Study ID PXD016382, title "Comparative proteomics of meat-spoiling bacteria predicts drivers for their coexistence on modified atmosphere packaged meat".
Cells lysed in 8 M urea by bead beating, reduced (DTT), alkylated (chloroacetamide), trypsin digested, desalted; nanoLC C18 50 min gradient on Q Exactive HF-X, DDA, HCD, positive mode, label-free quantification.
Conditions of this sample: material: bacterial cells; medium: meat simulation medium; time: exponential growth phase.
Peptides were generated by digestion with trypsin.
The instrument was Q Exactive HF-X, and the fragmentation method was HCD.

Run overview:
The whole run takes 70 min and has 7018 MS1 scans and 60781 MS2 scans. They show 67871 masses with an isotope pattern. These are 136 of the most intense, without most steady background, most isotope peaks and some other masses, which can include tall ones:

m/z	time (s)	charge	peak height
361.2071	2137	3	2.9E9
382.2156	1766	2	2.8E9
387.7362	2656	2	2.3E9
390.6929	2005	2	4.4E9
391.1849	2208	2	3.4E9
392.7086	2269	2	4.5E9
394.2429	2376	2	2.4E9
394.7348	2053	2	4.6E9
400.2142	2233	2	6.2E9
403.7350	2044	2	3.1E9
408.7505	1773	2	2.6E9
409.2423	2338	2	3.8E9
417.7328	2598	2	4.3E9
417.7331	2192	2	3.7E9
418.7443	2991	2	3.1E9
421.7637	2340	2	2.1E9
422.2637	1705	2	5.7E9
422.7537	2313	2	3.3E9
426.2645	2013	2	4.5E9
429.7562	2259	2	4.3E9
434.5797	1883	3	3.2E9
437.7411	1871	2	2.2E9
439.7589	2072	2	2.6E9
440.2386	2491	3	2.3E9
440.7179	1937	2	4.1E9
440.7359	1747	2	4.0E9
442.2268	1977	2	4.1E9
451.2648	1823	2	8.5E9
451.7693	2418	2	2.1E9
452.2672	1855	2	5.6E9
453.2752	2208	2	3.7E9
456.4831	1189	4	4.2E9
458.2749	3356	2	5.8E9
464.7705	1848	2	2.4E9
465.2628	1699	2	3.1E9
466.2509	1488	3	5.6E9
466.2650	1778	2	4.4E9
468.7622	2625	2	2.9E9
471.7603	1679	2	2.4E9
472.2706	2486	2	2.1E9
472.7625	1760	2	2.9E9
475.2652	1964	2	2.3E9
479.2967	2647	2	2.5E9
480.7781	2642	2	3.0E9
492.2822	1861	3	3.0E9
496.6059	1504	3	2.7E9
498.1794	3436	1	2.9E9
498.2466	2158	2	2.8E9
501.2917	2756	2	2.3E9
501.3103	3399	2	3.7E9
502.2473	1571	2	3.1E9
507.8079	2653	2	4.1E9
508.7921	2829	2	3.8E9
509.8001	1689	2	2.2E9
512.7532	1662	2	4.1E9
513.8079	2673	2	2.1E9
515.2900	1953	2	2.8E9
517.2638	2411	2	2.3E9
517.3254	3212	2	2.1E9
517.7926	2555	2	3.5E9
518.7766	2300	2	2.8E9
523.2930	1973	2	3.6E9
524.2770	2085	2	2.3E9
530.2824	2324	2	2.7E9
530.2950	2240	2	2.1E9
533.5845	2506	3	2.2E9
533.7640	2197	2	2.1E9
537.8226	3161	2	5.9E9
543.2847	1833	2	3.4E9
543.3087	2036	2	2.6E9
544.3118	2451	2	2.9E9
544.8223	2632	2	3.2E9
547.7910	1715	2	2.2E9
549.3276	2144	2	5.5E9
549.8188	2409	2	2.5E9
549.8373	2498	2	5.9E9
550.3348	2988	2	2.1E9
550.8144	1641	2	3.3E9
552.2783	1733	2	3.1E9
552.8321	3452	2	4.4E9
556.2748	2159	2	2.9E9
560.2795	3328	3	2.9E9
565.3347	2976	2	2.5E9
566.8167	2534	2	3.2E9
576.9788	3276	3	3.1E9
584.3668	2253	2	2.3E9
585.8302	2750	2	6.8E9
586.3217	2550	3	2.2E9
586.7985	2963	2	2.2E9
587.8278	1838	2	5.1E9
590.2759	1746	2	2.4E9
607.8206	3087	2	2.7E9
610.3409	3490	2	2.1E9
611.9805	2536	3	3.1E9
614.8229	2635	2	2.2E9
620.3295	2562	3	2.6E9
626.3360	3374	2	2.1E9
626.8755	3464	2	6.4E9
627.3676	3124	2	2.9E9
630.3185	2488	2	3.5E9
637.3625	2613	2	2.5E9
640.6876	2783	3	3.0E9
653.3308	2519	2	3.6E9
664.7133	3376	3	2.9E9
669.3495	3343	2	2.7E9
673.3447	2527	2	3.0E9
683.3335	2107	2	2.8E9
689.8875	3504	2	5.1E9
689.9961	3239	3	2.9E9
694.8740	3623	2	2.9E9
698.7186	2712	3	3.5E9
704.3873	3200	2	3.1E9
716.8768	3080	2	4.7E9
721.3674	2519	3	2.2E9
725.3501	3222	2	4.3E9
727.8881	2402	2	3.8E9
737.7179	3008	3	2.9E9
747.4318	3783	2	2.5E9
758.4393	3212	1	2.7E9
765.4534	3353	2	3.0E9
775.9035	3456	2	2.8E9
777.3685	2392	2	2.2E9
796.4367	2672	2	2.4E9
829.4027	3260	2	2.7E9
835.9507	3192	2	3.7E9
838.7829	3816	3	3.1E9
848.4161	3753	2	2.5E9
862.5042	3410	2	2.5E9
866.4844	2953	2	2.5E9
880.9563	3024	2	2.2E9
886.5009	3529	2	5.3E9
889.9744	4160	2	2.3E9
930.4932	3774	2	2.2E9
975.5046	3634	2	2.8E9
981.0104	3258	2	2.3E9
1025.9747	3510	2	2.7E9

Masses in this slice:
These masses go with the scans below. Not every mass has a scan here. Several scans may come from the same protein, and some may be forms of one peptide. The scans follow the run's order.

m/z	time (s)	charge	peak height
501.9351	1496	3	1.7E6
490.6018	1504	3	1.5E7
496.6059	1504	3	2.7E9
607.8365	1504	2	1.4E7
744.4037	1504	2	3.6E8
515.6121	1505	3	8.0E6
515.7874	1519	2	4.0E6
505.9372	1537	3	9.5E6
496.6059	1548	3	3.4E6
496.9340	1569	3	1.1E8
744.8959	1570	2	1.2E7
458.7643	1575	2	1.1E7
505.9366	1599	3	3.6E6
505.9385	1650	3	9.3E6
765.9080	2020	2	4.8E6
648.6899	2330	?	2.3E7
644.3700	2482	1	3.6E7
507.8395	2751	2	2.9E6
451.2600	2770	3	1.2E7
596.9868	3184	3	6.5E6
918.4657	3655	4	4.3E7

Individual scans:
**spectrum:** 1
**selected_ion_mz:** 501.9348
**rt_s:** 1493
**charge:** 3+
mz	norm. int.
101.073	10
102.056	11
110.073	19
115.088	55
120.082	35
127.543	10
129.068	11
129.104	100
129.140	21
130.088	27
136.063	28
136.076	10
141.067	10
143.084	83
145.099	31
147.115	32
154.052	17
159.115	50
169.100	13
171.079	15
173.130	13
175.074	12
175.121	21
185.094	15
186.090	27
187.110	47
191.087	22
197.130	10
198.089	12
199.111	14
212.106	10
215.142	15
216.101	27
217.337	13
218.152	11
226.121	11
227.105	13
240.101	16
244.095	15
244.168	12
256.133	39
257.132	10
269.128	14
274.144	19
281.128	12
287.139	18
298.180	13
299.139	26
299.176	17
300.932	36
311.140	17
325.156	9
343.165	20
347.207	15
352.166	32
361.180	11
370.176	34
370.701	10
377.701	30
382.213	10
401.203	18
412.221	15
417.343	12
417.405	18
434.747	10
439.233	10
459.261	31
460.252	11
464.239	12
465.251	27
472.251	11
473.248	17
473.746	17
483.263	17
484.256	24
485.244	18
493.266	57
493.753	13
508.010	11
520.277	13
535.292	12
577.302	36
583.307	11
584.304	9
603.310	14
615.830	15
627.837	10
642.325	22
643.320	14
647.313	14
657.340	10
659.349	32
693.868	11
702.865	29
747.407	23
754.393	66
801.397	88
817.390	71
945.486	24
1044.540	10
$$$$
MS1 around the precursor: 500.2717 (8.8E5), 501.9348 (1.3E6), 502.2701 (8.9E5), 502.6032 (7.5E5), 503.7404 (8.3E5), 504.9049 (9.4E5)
Peptide candidates:
#1 VSSSVVKP(+15.99)NNEATR [likely]
Fragment matches: 102.06 (Imm-E) | 159.12 (a2) | 169.10 (b2-H2O) | 175.12 (y1) | 187.11 (b2) | 256.13 (b3-H2O) | 274.14 (b3) | 287.14 (y5-NH3^2) | 343.17 (b4-H2O) | 347.21 (y3) | 361.18 (b4) | 464.24 (y8-H2O^2) | 473.25 (y8^2) | 473.75 (y8^2 iso1) | 615.83 (y11^2) | 659.35 (y12^2) | 702.87 (y13^2) | 817.39 (y7) | 945.49 (y8)

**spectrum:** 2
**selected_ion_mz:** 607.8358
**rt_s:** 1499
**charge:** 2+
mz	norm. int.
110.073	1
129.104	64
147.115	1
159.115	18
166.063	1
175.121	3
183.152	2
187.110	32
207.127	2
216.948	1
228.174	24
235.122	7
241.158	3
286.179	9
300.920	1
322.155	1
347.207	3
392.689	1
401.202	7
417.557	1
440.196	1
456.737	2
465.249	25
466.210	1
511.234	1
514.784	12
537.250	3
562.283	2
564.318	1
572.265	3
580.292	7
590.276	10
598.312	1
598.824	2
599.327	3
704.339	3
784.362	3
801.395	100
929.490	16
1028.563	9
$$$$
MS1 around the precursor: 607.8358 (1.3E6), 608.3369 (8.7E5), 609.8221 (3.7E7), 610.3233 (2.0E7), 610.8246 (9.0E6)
Peptide candidates:
#1 SVVKPNNEATR [confident]
Fragment matches: 159.12 (a2) | 175.12 (y1) | 187.11 (b2) | 228.17 (VK internal) | 286.18 (b3) | 347.21 (y3) | 392.69 (y7-NH3^2) | 401.20 (y7^2) | 456.74 (y8-NH3^2) | 465.25 (y8^2) | 514.78 (y9^2) | 564.32 (y10^2) | 598.82 (precursor-H2O^2) | 599.33 (precursor-NH3^2) | 704.34 (y6) | 784.36 (y7-NH3) | 801.40 (y7) | 929.49 (y8) | 1028.56 (y9)

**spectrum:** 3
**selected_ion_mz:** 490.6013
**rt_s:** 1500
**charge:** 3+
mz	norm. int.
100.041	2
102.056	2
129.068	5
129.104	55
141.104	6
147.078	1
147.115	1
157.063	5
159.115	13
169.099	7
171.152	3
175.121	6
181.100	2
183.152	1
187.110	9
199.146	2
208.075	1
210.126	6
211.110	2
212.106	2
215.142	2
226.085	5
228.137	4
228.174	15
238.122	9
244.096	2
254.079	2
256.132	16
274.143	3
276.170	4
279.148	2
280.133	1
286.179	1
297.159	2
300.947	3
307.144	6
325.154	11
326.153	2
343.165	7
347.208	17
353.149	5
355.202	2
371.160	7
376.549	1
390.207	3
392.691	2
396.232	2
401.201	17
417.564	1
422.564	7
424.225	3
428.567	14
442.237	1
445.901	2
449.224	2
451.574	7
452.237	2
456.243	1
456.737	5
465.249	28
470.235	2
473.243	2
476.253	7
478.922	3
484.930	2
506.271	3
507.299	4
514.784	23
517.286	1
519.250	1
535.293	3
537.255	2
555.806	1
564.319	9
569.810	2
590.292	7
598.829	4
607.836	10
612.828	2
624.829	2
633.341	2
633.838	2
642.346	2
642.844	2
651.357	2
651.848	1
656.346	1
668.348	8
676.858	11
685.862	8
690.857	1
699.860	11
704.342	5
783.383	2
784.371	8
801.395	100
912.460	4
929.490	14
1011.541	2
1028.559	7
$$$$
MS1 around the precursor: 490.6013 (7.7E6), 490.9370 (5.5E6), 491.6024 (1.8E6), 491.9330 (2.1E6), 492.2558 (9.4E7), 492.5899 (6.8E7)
Relative to scan 2, the neutral mass is about 255.13 Da heavier. The two peak together, so the shorter may have broken off the longer in the ion source. Shared peaks include that scan's y6, y7, y7^2, y8, y8^2, y9, y9^2 and y10^2. Moved by the same mass: scan 2's b2 to 442.24 (b5 here).
Peptide candidates:
#1 VSSS(-18.01)VVKPNNEATR [possible]
#2 VSS(-18.01)SVVKPNNEATR [unlikely]
The doubt is over which residue is modified.
Fragment matches, assuming the first: 102.06 (Imm-E) | 129.07 (SS(-18.01)-CO internal) | 157.06 (SS(-18.01) internal) | 159.12 (a2) | 169.10 (b2-H2O) | 171.15 (VV-CO internal) | 175.12 (y1) | 187.11 (b2) | 199.15 (VV internal) | 212.11 (PN internal) | 226.09 (NE-H2O internal) | 228.17 (VK internal) | 244.10 (NE internal) | 256.13 (b3-H2O) | 274.14 (b3) | 276.17 (y2) | 325.15 (b4-H2O) | 343.17 (b4) | 347.21 (y3) | 355.20 (SS(-18.01)VV internal) | 392.69 (y7-NH3^2) | 401.20 (y7^2) | 424.23 (b5-H2O) | 428.57 (y12^3) | 442.24 (b5) | 456.24 (y8-H2O^2) | 456.74 (y8-NH3^2) | 465.25 (y8^2) | 476.25 (y4) | 484.93 (precursor-NH3^3) | 506.27 (y9-NH3^2) | 514.78 (y9^2) | 555.81 (y10-NH3^2) | 564.32 (y10^2) | 590.29 (y5) | 598.83 (y11^2) | 633.34 (y12-H2O^2) | 633.84 (y12-NH3^2) | 642.35 (y12^2) | 642.84 (y12^2 iso1) | 676.86 (y13-H2O^2) | 685.86 (y13^2) | 704.34 (y6) | 783.38 (y7-H2O) | 784.37 (y7-NH3) | 801.40 (y7) | 912.46 (y8-NH3) | 929.49 (y8) | 1011.54 (y9-NH3) | 1028.56 (y9)

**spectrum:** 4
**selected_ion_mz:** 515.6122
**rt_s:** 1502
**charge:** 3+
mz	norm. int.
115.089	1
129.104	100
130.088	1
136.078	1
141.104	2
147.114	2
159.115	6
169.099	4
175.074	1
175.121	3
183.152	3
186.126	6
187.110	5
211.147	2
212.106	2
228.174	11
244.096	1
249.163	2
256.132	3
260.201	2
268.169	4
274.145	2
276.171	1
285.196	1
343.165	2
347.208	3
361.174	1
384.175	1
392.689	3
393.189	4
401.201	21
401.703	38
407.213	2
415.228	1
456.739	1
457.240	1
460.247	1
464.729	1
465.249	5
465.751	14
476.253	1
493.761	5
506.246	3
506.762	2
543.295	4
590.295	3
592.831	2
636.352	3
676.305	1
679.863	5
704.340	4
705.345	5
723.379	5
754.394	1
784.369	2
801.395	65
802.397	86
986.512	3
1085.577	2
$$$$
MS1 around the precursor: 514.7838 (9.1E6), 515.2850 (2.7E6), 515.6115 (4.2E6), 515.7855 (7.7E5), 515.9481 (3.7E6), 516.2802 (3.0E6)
Compared with scan 2, this peptide measures about 330.16 Da heavier. The two peak together, so the shorter may have broken off the longer in the ion source. Recurring here: scan 2's y1, y3, y6, y7 and y7^2. Shifted by that mass, divided by the ion's charge: scan 2's y9^2 to 679.86 (y12^2 here).
Peptide candidates:
#1 VSSSVVK(+57.02)PNNEATR [probable]
Fragment matches: 159.12 (a2) | 169.10 (b2-H2O) | 175.12 (y1) | 187.11 (b2) | 256.13 (b3-H2O) | 274.15 (b3) | 276.17 (y2) | 343.17 (b4-H2O) | 347.21 (y3) | 361.17 (b4) | 392.69 (y7-NH3^2) | 401.20 (y7^2) | 460.25 (b5) | 476.25 (y4) | 493.76 (y8^2) | 543.30 (y9^2) | 590.30 (y5) | 592.83 (y10^2) | 636.35 (y11^2) | 679.86 (y12^2) | 704.34 (y6) | 723.38 (y13^2) | 784.37 (y7-NH3) | 801.40 (y7) | 986.51 (y8) | 1085.58 (y9)

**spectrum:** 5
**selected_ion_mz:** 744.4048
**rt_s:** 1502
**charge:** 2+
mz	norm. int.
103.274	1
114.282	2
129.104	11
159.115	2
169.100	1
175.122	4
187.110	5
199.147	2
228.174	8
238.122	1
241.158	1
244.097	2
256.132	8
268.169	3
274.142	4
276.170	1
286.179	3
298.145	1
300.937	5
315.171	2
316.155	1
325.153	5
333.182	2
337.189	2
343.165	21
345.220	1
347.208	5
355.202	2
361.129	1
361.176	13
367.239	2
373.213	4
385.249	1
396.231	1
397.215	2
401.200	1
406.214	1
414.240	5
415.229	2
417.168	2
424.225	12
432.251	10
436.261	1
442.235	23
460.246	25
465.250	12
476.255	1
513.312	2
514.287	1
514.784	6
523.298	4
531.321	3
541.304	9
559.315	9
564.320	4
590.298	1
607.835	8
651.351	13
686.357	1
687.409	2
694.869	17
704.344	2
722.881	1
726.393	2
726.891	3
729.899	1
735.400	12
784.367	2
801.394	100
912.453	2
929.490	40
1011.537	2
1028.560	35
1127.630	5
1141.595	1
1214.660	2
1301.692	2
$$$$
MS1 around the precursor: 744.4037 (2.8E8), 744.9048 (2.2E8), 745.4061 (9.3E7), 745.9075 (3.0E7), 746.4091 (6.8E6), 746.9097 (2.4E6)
Compared with scan 4, the neutral mass is about 57.02 Da lighter. Recurring here: that scan's y1, y2, y3, y4, y5, y6, y7 and y7^2. Moved by the same mass, divided by the ion's charge: that scan's y8 to 929.49, y8^2 to 465.25, y9 to 1028.56, y9^2 to 514.78, y10^2 to 564.32.
Peptide candidates:
#1 VSSSVVKPNNEATR [confident]
Fragment matches: 159.12 (a2) | 169.10 (b2-H2O) | 175.12 (y1) | 187.11 (b2) | 199.15 (VV internal) | 228.17 (VK internal) | 244.10 (NE internal) | 256.13 (b3-H2O) | 268.17 (SVV-H2O internal) | 274.14 (b3) | 276.17 (y2) | 286.18 (SVV internal) | 333.18 (a4) | 343.17 (b4-H2O) | 347.21 (y3) | 361.18 (b4) | 373.21 (SSVV internal) | 401.20 (y7^2) | 432.25 (a5) | 442.24 (b5-H2O) | 460.25 (b5) | 465.25 (y8^2) | 476.26 (y4) | 514.78 (y9^2) | 531.32 (a6) | 541.30 (b6-H2O) | 559.32 (b6) | 564.32 (y10^2) | 590.30 (y5) | 607.84 (y11^2) | 651.35 (y12^2) | 686.36 (y13-NH3^2) | 687.41 (b7) | 694.87 (y13^2) | 704.34 (y6) | 735.40 (precursor-H2O^2) | 784.37 (y7-NH3) | 801.39 (y7) | 929.49 (y8) | 1011.54 (y9-NH3) | 1028.56 (y9) | 1127.63 (y10) | 1141.60 (b11) | 1214.66 (y11) | 1301.69 (y12)

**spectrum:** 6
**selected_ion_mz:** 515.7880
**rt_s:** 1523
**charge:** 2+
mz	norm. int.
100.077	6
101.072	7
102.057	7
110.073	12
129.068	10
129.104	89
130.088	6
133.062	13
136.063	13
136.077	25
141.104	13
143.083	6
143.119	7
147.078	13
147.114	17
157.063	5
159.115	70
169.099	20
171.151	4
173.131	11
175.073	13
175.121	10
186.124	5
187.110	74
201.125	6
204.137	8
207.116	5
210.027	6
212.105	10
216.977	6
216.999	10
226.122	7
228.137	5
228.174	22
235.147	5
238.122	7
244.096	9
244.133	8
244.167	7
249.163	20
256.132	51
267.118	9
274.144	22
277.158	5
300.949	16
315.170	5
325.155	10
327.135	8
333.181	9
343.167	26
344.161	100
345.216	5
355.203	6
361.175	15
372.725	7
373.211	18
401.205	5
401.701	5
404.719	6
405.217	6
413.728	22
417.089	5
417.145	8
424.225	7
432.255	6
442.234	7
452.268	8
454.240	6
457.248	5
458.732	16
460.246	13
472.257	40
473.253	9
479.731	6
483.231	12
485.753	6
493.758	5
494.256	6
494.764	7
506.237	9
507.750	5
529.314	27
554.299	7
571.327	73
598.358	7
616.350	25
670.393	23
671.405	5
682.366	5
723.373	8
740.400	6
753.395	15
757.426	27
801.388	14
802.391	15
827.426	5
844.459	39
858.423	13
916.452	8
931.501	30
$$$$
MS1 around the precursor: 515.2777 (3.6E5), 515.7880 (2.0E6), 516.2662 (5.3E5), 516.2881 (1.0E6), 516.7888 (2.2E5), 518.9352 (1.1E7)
Compared with scan 5, this peptide measures about 457.23 Da lighter. The peaks in common include scan 5's b2, b3, b4 and b5. Moved by the same mass: that scan's y5 to 133.06 (y1 here), y7 to 344.16 (y3 here), y8 to 472.26 (y4 here), y9 to 571.33 (y5 here), y10 to 670.39 (y6 here).
Peptide candidates:
#1 VSSSVVKPNN [confident]
Fragment matches: 133.06 (y1) | 147.08 (SS-CO internal) | 157.06 (SS-H2O internal) | 159.12 (a2) | 169.10 (b2-H2O) | 175.07 (SS internal) | 187.11 (b2) | 212.11 (PN internal) | 228.17 (VK internal) | 256.13 (b3-H2O) | 274.14 (b3) | 327.14 (y3-NH3) | 333.18 (a4) | 343.17 (b4-H2O) | 344.16 (y3) | 361.18 (b4) | 373.21 (SSVV internal) | 413.73 (y8-H2O^2) | 442.23 (b5-H2O) | 457.25 (y9-H2O^2) | 460.25 (b5) | 472.26 (y4) | 554.30 (y5-NH3) | 571.33 (y5) | 670.39 (y6) | 740.40 (y7-NH3) | 757.43 (y7) | 827.43 (y8-NH3) | 844.46 (y8) | 931.50 (y9)

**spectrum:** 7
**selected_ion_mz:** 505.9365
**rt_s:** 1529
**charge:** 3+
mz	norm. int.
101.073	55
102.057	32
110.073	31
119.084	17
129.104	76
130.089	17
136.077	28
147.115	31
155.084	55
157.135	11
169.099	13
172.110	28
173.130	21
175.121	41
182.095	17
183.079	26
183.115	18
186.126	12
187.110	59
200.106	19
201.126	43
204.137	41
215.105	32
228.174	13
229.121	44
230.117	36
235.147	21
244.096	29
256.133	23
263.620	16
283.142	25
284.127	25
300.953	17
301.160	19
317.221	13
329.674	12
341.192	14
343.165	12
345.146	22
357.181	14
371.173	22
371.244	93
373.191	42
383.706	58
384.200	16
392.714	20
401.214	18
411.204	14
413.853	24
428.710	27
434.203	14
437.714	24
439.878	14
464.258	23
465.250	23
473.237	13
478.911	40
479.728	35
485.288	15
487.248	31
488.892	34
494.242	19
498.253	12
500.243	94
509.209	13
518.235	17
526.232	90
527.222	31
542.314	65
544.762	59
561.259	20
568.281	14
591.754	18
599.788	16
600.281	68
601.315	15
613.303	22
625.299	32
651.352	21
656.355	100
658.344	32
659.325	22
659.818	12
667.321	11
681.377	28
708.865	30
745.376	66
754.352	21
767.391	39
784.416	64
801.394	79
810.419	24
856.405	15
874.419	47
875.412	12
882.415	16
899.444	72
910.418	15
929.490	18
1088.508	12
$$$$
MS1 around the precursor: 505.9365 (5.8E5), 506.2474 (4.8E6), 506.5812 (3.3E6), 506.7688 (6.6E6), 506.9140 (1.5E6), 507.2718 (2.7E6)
Peptide candidates:
#1 VS(+27.99)SSVVKPNNEATR [unlikely]
#2 VSS(+27.99)SVVKPNNEATR [unlikely]
The doubt is over which residue is modified.
Fragment matches, assuming the first: 102.06 (Imm-E) | 175.12 (y1) | 187.11 (a2) | 215.11 (b2) | 230.12 (y4-NH3^2) | 284.13 (b3-H2O) | 465.25 (y8^2) | 651.35 (y12^2) | 708.87 (y13^2) | 801.39 (y7) | 929.49 (y8)

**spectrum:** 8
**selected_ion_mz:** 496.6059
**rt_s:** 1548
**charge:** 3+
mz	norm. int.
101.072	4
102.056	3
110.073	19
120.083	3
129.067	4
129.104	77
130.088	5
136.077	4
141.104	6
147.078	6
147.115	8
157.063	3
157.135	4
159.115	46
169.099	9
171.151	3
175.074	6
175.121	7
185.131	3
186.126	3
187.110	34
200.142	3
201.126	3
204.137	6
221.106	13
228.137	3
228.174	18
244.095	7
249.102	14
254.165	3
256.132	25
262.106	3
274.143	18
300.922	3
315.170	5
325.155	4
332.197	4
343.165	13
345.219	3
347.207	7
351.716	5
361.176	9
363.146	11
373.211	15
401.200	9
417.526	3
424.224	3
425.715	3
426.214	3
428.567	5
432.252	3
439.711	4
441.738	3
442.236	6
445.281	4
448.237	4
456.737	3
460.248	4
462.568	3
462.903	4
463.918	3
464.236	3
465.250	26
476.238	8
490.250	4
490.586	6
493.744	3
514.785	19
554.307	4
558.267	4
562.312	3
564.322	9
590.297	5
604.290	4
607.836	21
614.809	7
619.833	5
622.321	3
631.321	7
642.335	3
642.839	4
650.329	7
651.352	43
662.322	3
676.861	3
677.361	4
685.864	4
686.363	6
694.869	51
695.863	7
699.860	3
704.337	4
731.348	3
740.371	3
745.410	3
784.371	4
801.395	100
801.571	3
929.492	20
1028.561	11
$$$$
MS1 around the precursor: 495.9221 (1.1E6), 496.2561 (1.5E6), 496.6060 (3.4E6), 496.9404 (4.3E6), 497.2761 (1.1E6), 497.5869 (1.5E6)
Same neutral mass as scan 5, at another charge. Shared peaks include that scan's y8, y8^2, y9, y9^2, y10^2, y11^2, y12^2 and y13^2.
Peptide candidates:
#1 VSSSVVKPNNEATR [confident]
Fragment matches: 102.06 (Imm-E) | 147.08 (SS-CO internal) | 157.06 (SS-H2O internal) | 159.12 (a2) | 169.10 (b2-H2O) | 175.07 (SS internal) | 175.12 (y1) | 187.11 (b2) | 228.17 (VK internal) | 244.10 (NE internal) | 256.13 (b3-H2O) | 262.11 (SSS internal) | 274.14 (b3) | 343.17 (b4-H2O) | 347.21 (y3) | 361.18 (b4) | 373.21 (SSVV internal) | 401.20 (y7^2) | 432.25 (a5) | 442.24 (b5-H2O) | 456.74 (y8-NH3^2) | 460.25 (b5) | 465.25 (y8^2) | 514.79 (y9^2) | 564.32 (y10^2) | 590.30 (y5) | 607.84 (y11^2) | 642.84 (y12-NH3^2) | 651.35 (y12^2) | 685.86 (y13-H2O^2) | 686.36 (y13-H2O^2 iso1) | 694.87 (y13^2) | 704.34 (y6) | 784.37 (y7-NH3) | 801.40 (y7) | 929.49 (y8) | 1028.56 (y9)

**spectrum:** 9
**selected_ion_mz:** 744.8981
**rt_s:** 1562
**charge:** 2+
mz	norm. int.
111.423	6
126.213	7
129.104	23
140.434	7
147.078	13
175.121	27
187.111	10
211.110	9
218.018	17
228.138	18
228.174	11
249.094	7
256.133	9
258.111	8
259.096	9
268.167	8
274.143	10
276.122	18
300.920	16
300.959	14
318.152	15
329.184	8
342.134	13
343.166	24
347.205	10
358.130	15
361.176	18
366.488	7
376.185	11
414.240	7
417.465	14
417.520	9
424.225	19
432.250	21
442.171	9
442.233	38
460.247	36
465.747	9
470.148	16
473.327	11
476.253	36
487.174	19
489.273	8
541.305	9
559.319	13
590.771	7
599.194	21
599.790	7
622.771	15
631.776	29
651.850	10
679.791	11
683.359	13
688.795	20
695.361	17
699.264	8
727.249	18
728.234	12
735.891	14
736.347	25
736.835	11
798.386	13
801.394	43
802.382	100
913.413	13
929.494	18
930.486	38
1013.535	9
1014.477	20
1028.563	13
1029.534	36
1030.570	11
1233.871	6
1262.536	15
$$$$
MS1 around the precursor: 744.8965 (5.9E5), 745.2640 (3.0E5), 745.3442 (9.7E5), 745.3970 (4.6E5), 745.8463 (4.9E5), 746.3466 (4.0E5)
Relative to scan 8, the neutral mass is about 0.99 Da heavier. The peaks in common include that scan's b2, b3, b4, b5, y1 and y3. Moved by the same mass, divided by the ion's charge: that scan's y7 to 802.38, y8 to 930.49, y8^2 to 465.75, y9 to 1029.53, y12^2 to 651.85.
Peptide candidates:
#1 VSSSVVKPNN(+0.98)EATR [probable]
Fragment matches: 175.12 (y1) | 187.11 (b2) | 256.13 (b3-H2O) | 274.14 (b3) | 343.17 (b4-H2O) | 347.21 (y3) | 361.18 (b4) | 432.25 (a5) | 442.23 (b5-H2O) | 460.25 (b5) | 465.75 (y8^2) | 476.25 (y4) | 541.31 (b6-H2O) | 559.32 (b6) | 651.85 (y12^2) | 695.36 (y13^2) | 735.89 (precursor-H2O^2) | 802.38 (y7) | 930.49 (y8) | 1013.54 (b10) | 1029.53 (y9)

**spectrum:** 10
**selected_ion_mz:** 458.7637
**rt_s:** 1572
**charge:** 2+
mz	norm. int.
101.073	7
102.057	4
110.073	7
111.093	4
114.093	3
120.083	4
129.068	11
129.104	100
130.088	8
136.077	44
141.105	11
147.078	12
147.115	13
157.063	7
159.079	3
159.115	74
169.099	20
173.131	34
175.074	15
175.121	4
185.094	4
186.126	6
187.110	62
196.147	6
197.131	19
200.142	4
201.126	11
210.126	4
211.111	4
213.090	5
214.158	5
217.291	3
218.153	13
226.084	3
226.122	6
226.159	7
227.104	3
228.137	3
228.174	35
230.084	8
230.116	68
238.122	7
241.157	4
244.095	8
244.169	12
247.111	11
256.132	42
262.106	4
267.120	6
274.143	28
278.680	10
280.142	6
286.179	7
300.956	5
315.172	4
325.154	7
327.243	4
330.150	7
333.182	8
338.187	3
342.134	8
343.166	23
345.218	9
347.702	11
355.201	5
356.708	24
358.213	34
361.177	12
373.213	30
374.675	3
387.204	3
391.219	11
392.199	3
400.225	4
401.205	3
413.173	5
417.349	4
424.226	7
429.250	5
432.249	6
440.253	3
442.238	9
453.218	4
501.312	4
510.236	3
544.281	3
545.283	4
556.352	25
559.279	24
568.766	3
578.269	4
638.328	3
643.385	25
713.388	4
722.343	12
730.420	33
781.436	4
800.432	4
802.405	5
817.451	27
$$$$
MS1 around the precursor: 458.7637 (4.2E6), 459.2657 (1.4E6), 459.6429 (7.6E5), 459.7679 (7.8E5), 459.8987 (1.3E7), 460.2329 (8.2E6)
Relative to scan 6, the neutral mass is about 114.05 Da lighter. Shared peaks include scan 6's b2, b3 and b4. Moved by the same mass: that scan's y3 to 230.12 (y2 here), y4 to 358.21 (y3 here), y6 to 556.35 (y5 here), y7 to 643.39 (y6 here), y8 to 730.42 (y7 here).
Peptide candidates:
#1 VSSSVVKPN [confident]
Fragment matches: 147.08 (SS-CO internal) | 157.06 (SS-H2O internal) | 159.12 (a2) | 169.10 (b2-H2O) | 175.07 (SS internal) | 187.11 (b2) | 213.09 (y2-NH3) | 226.16 (KP internal) | 228.17 (VK internal) | 230.12 (y2) | 244.10 (SSS-H2O internal) | 256.13 (b3-H2O) | 262.11 (SSS internal) | 274.14 (b3) | 278.68 (y5^2) | 286.18 (SVV internal) | 327.24 (VVK internal) | 333.18 (a4) | 343.17 (b4-H2O) | 356.71 (y7-H2O^2) | 358.21 (y3) | 361.18 (b4) | 373.21 (SSVV internal) | 400.23 (y8-H2O^2) | 440.25 (y4-NH3) | 442.24 (b5-H2O) | 556.35 (y5) | 643.39 (y6) | 713.39 (y7-NH3) | 730.42 (y7) | 800.43 (y8-NH3) | 817.45 (y8)

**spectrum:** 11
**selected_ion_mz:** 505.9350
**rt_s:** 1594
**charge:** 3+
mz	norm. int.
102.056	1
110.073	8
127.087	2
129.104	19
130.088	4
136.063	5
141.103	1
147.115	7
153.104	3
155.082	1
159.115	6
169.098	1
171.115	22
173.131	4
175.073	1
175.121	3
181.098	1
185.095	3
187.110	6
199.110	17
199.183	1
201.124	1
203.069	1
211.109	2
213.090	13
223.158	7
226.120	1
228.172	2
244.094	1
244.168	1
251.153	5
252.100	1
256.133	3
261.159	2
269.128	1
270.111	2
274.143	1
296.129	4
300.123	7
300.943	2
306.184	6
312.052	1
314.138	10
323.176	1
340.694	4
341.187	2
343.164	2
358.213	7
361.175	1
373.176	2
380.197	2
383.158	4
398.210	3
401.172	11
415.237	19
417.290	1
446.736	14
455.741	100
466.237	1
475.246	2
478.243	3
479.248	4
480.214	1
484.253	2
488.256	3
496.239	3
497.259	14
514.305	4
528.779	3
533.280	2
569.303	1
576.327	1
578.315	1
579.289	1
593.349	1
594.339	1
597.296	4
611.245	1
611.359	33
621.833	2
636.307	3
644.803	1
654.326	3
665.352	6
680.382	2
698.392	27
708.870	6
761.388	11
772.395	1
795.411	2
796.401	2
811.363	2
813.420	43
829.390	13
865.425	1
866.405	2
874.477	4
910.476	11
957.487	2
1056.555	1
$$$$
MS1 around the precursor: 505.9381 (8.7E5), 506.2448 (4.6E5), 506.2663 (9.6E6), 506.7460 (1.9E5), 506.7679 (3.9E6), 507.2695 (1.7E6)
Peptide candidates:
#1 VSSSVVKPNNEAT(+27.99)R [unlikely]
Fragment matches: 102.06 (Imm-E) | 159.12 (a2) | 169.10 (b2-H2O) | 175.12 (y1) | 187.11 (b2) | 256.13 (b3-H2O) | 274.14 (b3) | 343.16 (b4-H2O) | 361.18 (b4) | 479.25 (y8^2) | 528.78 (y9^2) | 578.32 (y10^2) | 621.83 (y11^2) | 665.35 (y12^2) | 708.87 (y13^2) | 829.39 (y7) | 957.49 (y8) | 1056.56 (y9)

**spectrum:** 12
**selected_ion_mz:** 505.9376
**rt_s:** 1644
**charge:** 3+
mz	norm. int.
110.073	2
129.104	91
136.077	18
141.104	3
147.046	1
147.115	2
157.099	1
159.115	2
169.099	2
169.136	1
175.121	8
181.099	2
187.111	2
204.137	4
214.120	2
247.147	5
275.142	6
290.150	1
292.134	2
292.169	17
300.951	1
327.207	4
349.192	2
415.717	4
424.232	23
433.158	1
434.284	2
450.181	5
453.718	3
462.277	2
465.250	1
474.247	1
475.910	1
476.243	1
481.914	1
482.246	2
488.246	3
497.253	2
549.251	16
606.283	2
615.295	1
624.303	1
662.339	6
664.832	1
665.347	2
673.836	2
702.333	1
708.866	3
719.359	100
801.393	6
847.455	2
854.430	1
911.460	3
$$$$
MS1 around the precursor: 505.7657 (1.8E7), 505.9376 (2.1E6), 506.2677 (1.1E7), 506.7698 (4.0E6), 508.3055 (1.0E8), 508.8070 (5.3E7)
Peptide candidates:
#1 VSS(+27.99)SVVKPNNEATR [unlikely]
#2 VSSS(+27.99)VVKPNNEATR [unlikely]
The doubt is over which residue is modified.
Fragment matches, assuming the first: 159.12 (a2) | 169.10 (b2-H2O) | 175.12 (y1) | 187.11 (b2) | 465.25 (y8^2) | 488.25 (b5) | 662.34 (b13-H2O^2) | 665.35 (y12^2) | 708.87 (y13^2) | 801.39 (y7)

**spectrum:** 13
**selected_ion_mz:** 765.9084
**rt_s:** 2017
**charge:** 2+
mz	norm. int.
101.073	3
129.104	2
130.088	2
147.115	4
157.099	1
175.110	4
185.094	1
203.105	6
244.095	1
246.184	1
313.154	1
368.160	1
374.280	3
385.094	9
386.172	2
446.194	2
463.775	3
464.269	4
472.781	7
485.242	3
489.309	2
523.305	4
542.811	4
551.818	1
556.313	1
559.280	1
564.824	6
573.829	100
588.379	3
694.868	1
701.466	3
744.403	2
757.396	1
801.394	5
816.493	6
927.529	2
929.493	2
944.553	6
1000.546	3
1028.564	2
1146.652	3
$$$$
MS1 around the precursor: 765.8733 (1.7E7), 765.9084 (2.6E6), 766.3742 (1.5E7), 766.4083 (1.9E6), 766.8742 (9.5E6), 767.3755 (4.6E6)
Peptide candidates:
#1 (+43.01)-VSSSVVKPNNEATR [possible]
Fragment matches: 386.17 (b4-H2O) | 485.24 (b5-H2O) | 694.87 (y13^2) | 757.40 (precursor-NH3^2) | 801.39 (y7) | 929.49 (y8) | 1028.56 (y9)

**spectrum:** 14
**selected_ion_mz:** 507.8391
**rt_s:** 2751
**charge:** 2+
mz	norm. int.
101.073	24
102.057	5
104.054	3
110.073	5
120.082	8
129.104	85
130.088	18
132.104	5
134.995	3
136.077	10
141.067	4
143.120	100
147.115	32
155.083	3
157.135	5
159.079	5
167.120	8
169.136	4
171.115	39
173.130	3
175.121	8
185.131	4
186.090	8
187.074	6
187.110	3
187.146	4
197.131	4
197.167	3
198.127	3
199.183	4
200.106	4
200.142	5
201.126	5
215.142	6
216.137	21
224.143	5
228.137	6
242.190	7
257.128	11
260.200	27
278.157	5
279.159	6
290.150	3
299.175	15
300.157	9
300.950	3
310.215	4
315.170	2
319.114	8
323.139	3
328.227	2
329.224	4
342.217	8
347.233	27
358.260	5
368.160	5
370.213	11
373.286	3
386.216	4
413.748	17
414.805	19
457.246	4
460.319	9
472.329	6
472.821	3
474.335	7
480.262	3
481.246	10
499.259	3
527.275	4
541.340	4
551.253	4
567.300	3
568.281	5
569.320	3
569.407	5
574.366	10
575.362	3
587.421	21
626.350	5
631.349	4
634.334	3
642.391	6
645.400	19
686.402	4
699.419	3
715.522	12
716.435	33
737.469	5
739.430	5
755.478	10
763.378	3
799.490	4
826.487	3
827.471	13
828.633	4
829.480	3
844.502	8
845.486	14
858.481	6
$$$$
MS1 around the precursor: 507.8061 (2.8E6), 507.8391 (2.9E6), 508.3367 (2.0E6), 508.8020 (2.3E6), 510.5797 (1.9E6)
Peptide candidates:
#1 ADLKITLIK [confident]
Fragment matches: 129.10 (y1-H2O) | 130.09 (y1-NH3) | 147.12 (y1) | 159.08 (a2) | 187.07 (b2) | 242.19 (y2-H2O) | 260.20 (y2) | 300.16 (b3) | 358.26 (y6^2) | 373.29 (y3) | 414.81 (y7^2) | 474.34 (y4) | 541.34 (b5) | 569.41 (y5-H2O) | 587.42 (y5) | 642.39 (b6) | 715.52 (y6) | 737.47 (b7-H2O) | 755.48 (b7)
Apparently also in the isolation window: GLQAANISKL (2+), giving 132.10 (y1) | 171.12 (b2) | 299.18 (b3) | 347.23 (y3) | 370.21 (b4) | 460.32 (y4) | 574.37 (y5) | 645.40 (y6) | 716.44 (y7) | 844.50 (y8)

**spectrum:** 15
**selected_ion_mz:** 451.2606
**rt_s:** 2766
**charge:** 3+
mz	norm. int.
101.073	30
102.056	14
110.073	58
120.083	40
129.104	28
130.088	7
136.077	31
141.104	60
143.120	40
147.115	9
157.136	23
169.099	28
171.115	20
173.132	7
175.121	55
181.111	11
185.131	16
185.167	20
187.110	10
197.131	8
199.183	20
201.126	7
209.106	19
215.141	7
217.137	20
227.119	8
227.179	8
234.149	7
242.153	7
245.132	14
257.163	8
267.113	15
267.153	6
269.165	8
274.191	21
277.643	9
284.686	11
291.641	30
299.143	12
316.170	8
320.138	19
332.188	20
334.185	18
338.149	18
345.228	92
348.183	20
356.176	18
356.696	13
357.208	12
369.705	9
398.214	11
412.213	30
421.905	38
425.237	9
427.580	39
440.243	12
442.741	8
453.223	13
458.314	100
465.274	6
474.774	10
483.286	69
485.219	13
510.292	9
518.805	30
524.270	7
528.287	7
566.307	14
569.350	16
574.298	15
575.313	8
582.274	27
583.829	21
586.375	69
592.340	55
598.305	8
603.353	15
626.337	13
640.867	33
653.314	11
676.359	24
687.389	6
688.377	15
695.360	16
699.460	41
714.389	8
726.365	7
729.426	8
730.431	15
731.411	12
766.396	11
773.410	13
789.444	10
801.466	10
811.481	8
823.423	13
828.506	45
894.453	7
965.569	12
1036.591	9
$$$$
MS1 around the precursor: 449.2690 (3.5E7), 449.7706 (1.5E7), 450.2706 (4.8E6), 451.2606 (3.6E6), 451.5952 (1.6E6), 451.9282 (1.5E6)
Peptide candidates:
#1 APFAHELQIAVR [confident]
Fragment matches: 101.07 (Imm-Q) | 102.06 (Imm-E) | 110.07 (Imm-H) | 120.08 (Imm-F) | 141.10 (a2) | 143.12 (AV-CO internal) | 157.14 (IA-CO internal) | 169.10 (b2) | 171.12 (AV internal) | 175.12 (y1) | 181.11 (AH-CO internal) | 185.13 (IA internal) | 209.11 (AH internal) | 217.14 (PF-CO internal) | 242.15 (LQ internal) | 245.13 (PF internal) | 257.16 (y2-NH3) | 267.11 (HE internal) | 274.19 (y2) | 316.17 (b3) | 320.14 (AHE-H2O internal) | 338.15 (AHE internal) | 345.23 (y3) | 356.18 (FAH internal) | 427.58 (y11^3) | 458.31 (y4) | 474.77 (y8-NH3^2) | 483.29 (y8^2) | 485.22 (FAHE internal) | 510.29 (y9-NH3^2) | 518.81 (y9^2) | 524.27 (b5) | 569.35 (y5-NH3) | 582.27 (PFAHE internal) | 583.83 (y10-NH3^2) | 586.38 (y5) | 592.34 (y10^2) | 640.87 (y11^2) | 653.31 (b6) | 695.36 (PFAHEL internal) | 699.46 (y6) | 766.40 (b7) | 811.48 (y7-NH3) | 828.51 (y7) | 894.45 (b8) | 965.57 (y8)

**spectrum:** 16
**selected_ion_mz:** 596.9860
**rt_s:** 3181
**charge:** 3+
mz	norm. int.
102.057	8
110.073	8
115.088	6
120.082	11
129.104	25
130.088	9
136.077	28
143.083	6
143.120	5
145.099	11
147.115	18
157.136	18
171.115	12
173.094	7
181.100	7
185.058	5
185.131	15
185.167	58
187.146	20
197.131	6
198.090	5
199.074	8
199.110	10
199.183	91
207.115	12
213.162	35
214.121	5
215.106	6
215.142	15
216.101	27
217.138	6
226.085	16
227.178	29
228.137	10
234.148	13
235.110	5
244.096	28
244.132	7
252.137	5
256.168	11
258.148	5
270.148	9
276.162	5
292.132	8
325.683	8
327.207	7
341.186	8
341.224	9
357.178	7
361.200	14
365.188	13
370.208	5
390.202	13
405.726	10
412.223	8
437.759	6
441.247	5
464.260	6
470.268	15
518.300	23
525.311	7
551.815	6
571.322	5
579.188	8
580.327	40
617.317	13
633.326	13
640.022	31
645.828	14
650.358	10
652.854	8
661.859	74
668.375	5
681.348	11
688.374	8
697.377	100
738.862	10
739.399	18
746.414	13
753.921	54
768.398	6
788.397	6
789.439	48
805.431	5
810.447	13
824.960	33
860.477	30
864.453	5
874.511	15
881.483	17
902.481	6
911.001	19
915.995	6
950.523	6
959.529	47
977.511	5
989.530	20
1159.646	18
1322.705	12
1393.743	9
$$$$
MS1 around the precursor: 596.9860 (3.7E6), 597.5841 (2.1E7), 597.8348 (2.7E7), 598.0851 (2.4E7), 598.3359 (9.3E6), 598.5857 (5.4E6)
Peptide candidates:
#1 VLVDAGPFSGHMIVMSK isolated at M+1 [probable]
Fragment matches: 110.07 (Imm-H) | 120.08 (Imm-F) | 129.10 (y1-H2O) | 130.09 (y1-NH3) | 147.12 (y1) | 185.17 (a2) | 213.16 (b2) | 234.15 (y2) | 365.19 (y3) | 464.26 (y4) | 617.32 (y11^2) | 645.83 (y12^2) | 681.35 (y13^2) | 738.86 (y14^2) | 788.40 (y15^2)

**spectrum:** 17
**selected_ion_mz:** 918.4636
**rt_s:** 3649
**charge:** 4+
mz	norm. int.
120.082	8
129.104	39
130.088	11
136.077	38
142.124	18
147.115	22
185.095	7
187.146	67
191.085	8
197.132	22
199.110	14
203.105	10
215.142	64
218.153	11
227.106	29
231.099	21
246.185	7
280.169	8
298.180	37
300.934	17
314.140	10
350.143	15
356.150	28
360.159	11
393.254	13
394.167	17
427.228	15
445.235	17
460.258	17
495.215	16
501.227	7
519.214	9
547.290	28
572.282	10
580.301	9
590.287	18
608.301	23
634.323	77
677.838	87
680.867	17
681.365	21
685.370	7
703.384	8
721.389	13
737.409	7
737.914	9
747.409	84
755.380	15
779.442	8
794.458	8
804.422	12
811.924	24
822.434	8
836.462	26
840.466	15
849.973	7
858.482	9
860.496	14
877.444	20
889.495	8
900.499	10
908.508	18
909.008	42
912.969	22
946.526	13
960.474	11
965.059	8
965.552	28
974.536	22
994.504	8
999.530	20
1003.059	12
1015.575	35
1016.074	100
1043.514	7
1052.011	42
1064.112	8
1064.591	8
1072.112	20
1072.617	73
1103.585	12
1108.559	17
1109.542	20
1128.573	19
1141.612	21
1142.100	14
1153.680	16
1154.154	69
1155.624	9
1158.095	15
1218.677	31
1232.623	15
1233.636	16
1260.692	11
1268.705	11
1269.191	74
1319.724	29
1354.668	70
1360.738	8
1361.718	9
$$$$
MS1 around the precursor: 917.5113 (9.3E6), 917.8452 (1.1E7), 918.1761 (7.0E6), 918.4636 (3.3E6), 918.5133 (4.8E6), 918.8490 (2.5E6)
Peptide candidates: unassigned

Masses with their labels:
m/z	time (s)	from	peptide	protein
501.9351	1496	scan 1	VSSSVVKP(+15.99)NNEATR (uncertain)	rpmD, if the peptide is right
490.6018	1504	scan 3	VSSS(-18.01)VVKPNNEATR (site uncertain)	rpmD
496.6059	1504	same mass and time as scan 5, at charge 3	VSSSVVKPNNEATR	rpmD
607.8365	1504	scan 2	SVVKPNNEATR	rpmD
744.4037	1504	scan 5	VSSSVVKPNNEATR	rpmD
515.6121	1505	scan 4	VSSSVVK(+57.02)PNNEATR	rpmD
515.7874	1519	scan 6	VSSSVVKPNN	rpmD
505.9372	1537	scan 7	VS(+27.99)SSVVKPNNEATR (only a guess)	rpmD, if the peptide is right
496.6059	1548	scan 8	VSSSVVKPNNEATR	rpmD
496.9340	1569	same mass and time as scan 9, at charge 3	VSSSVVKPNN(+0.98)EATR	rpmD
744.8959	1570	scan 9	VSSSVVKPNN(+0.98)EATR	rpmD
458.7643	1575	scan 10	VSSSVVKPN	rpmD
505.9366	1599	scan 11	VSSSVVKPNNEAT(+27.99)R (only a guess)	rpmD, if the peptide is right
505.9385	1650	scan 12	VSS(+27.99)SVVKPNNEATR (only a guess)	rpmD, if the peptide is right
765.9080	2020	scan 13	(+43.01)-VSSSVVKPNNEATR (only a guess)	rpmD, if the peptide is right
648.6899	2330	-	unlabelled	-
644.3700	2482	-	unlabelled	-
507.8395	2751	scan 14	ADLKITLIK	rpmD
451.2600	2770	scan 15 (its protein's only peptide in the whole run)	APFAHELQIAVR	MFS transporter (A0AB35G002) (rests on one peptide)
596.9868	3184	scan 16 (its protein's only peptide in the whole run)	VLVDAGPFSGHMIVMSK isolated at M+1	MFS transporter (A0AB35G002) (rests on one peptide)
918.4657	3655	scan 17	unlabelled	-

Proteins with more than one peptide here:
- Scans 2, 3, 4, 5, 6, 8, 9, 10 and 14: 5 peptides of Large ribosomal subunit protein uL30 (rpmD, A0AB35G0S4). These scans cover residues 2-10 and 31-44 of its 60 residues. Scans 1, 7, 11, 12 and 13 may belong here too.
- Scans 15 and 16: 2 peptides of MFS transporter (KII88_06120, A0AB35G002). These scans cover residues 453-469 and 474-485 of its 523 residues.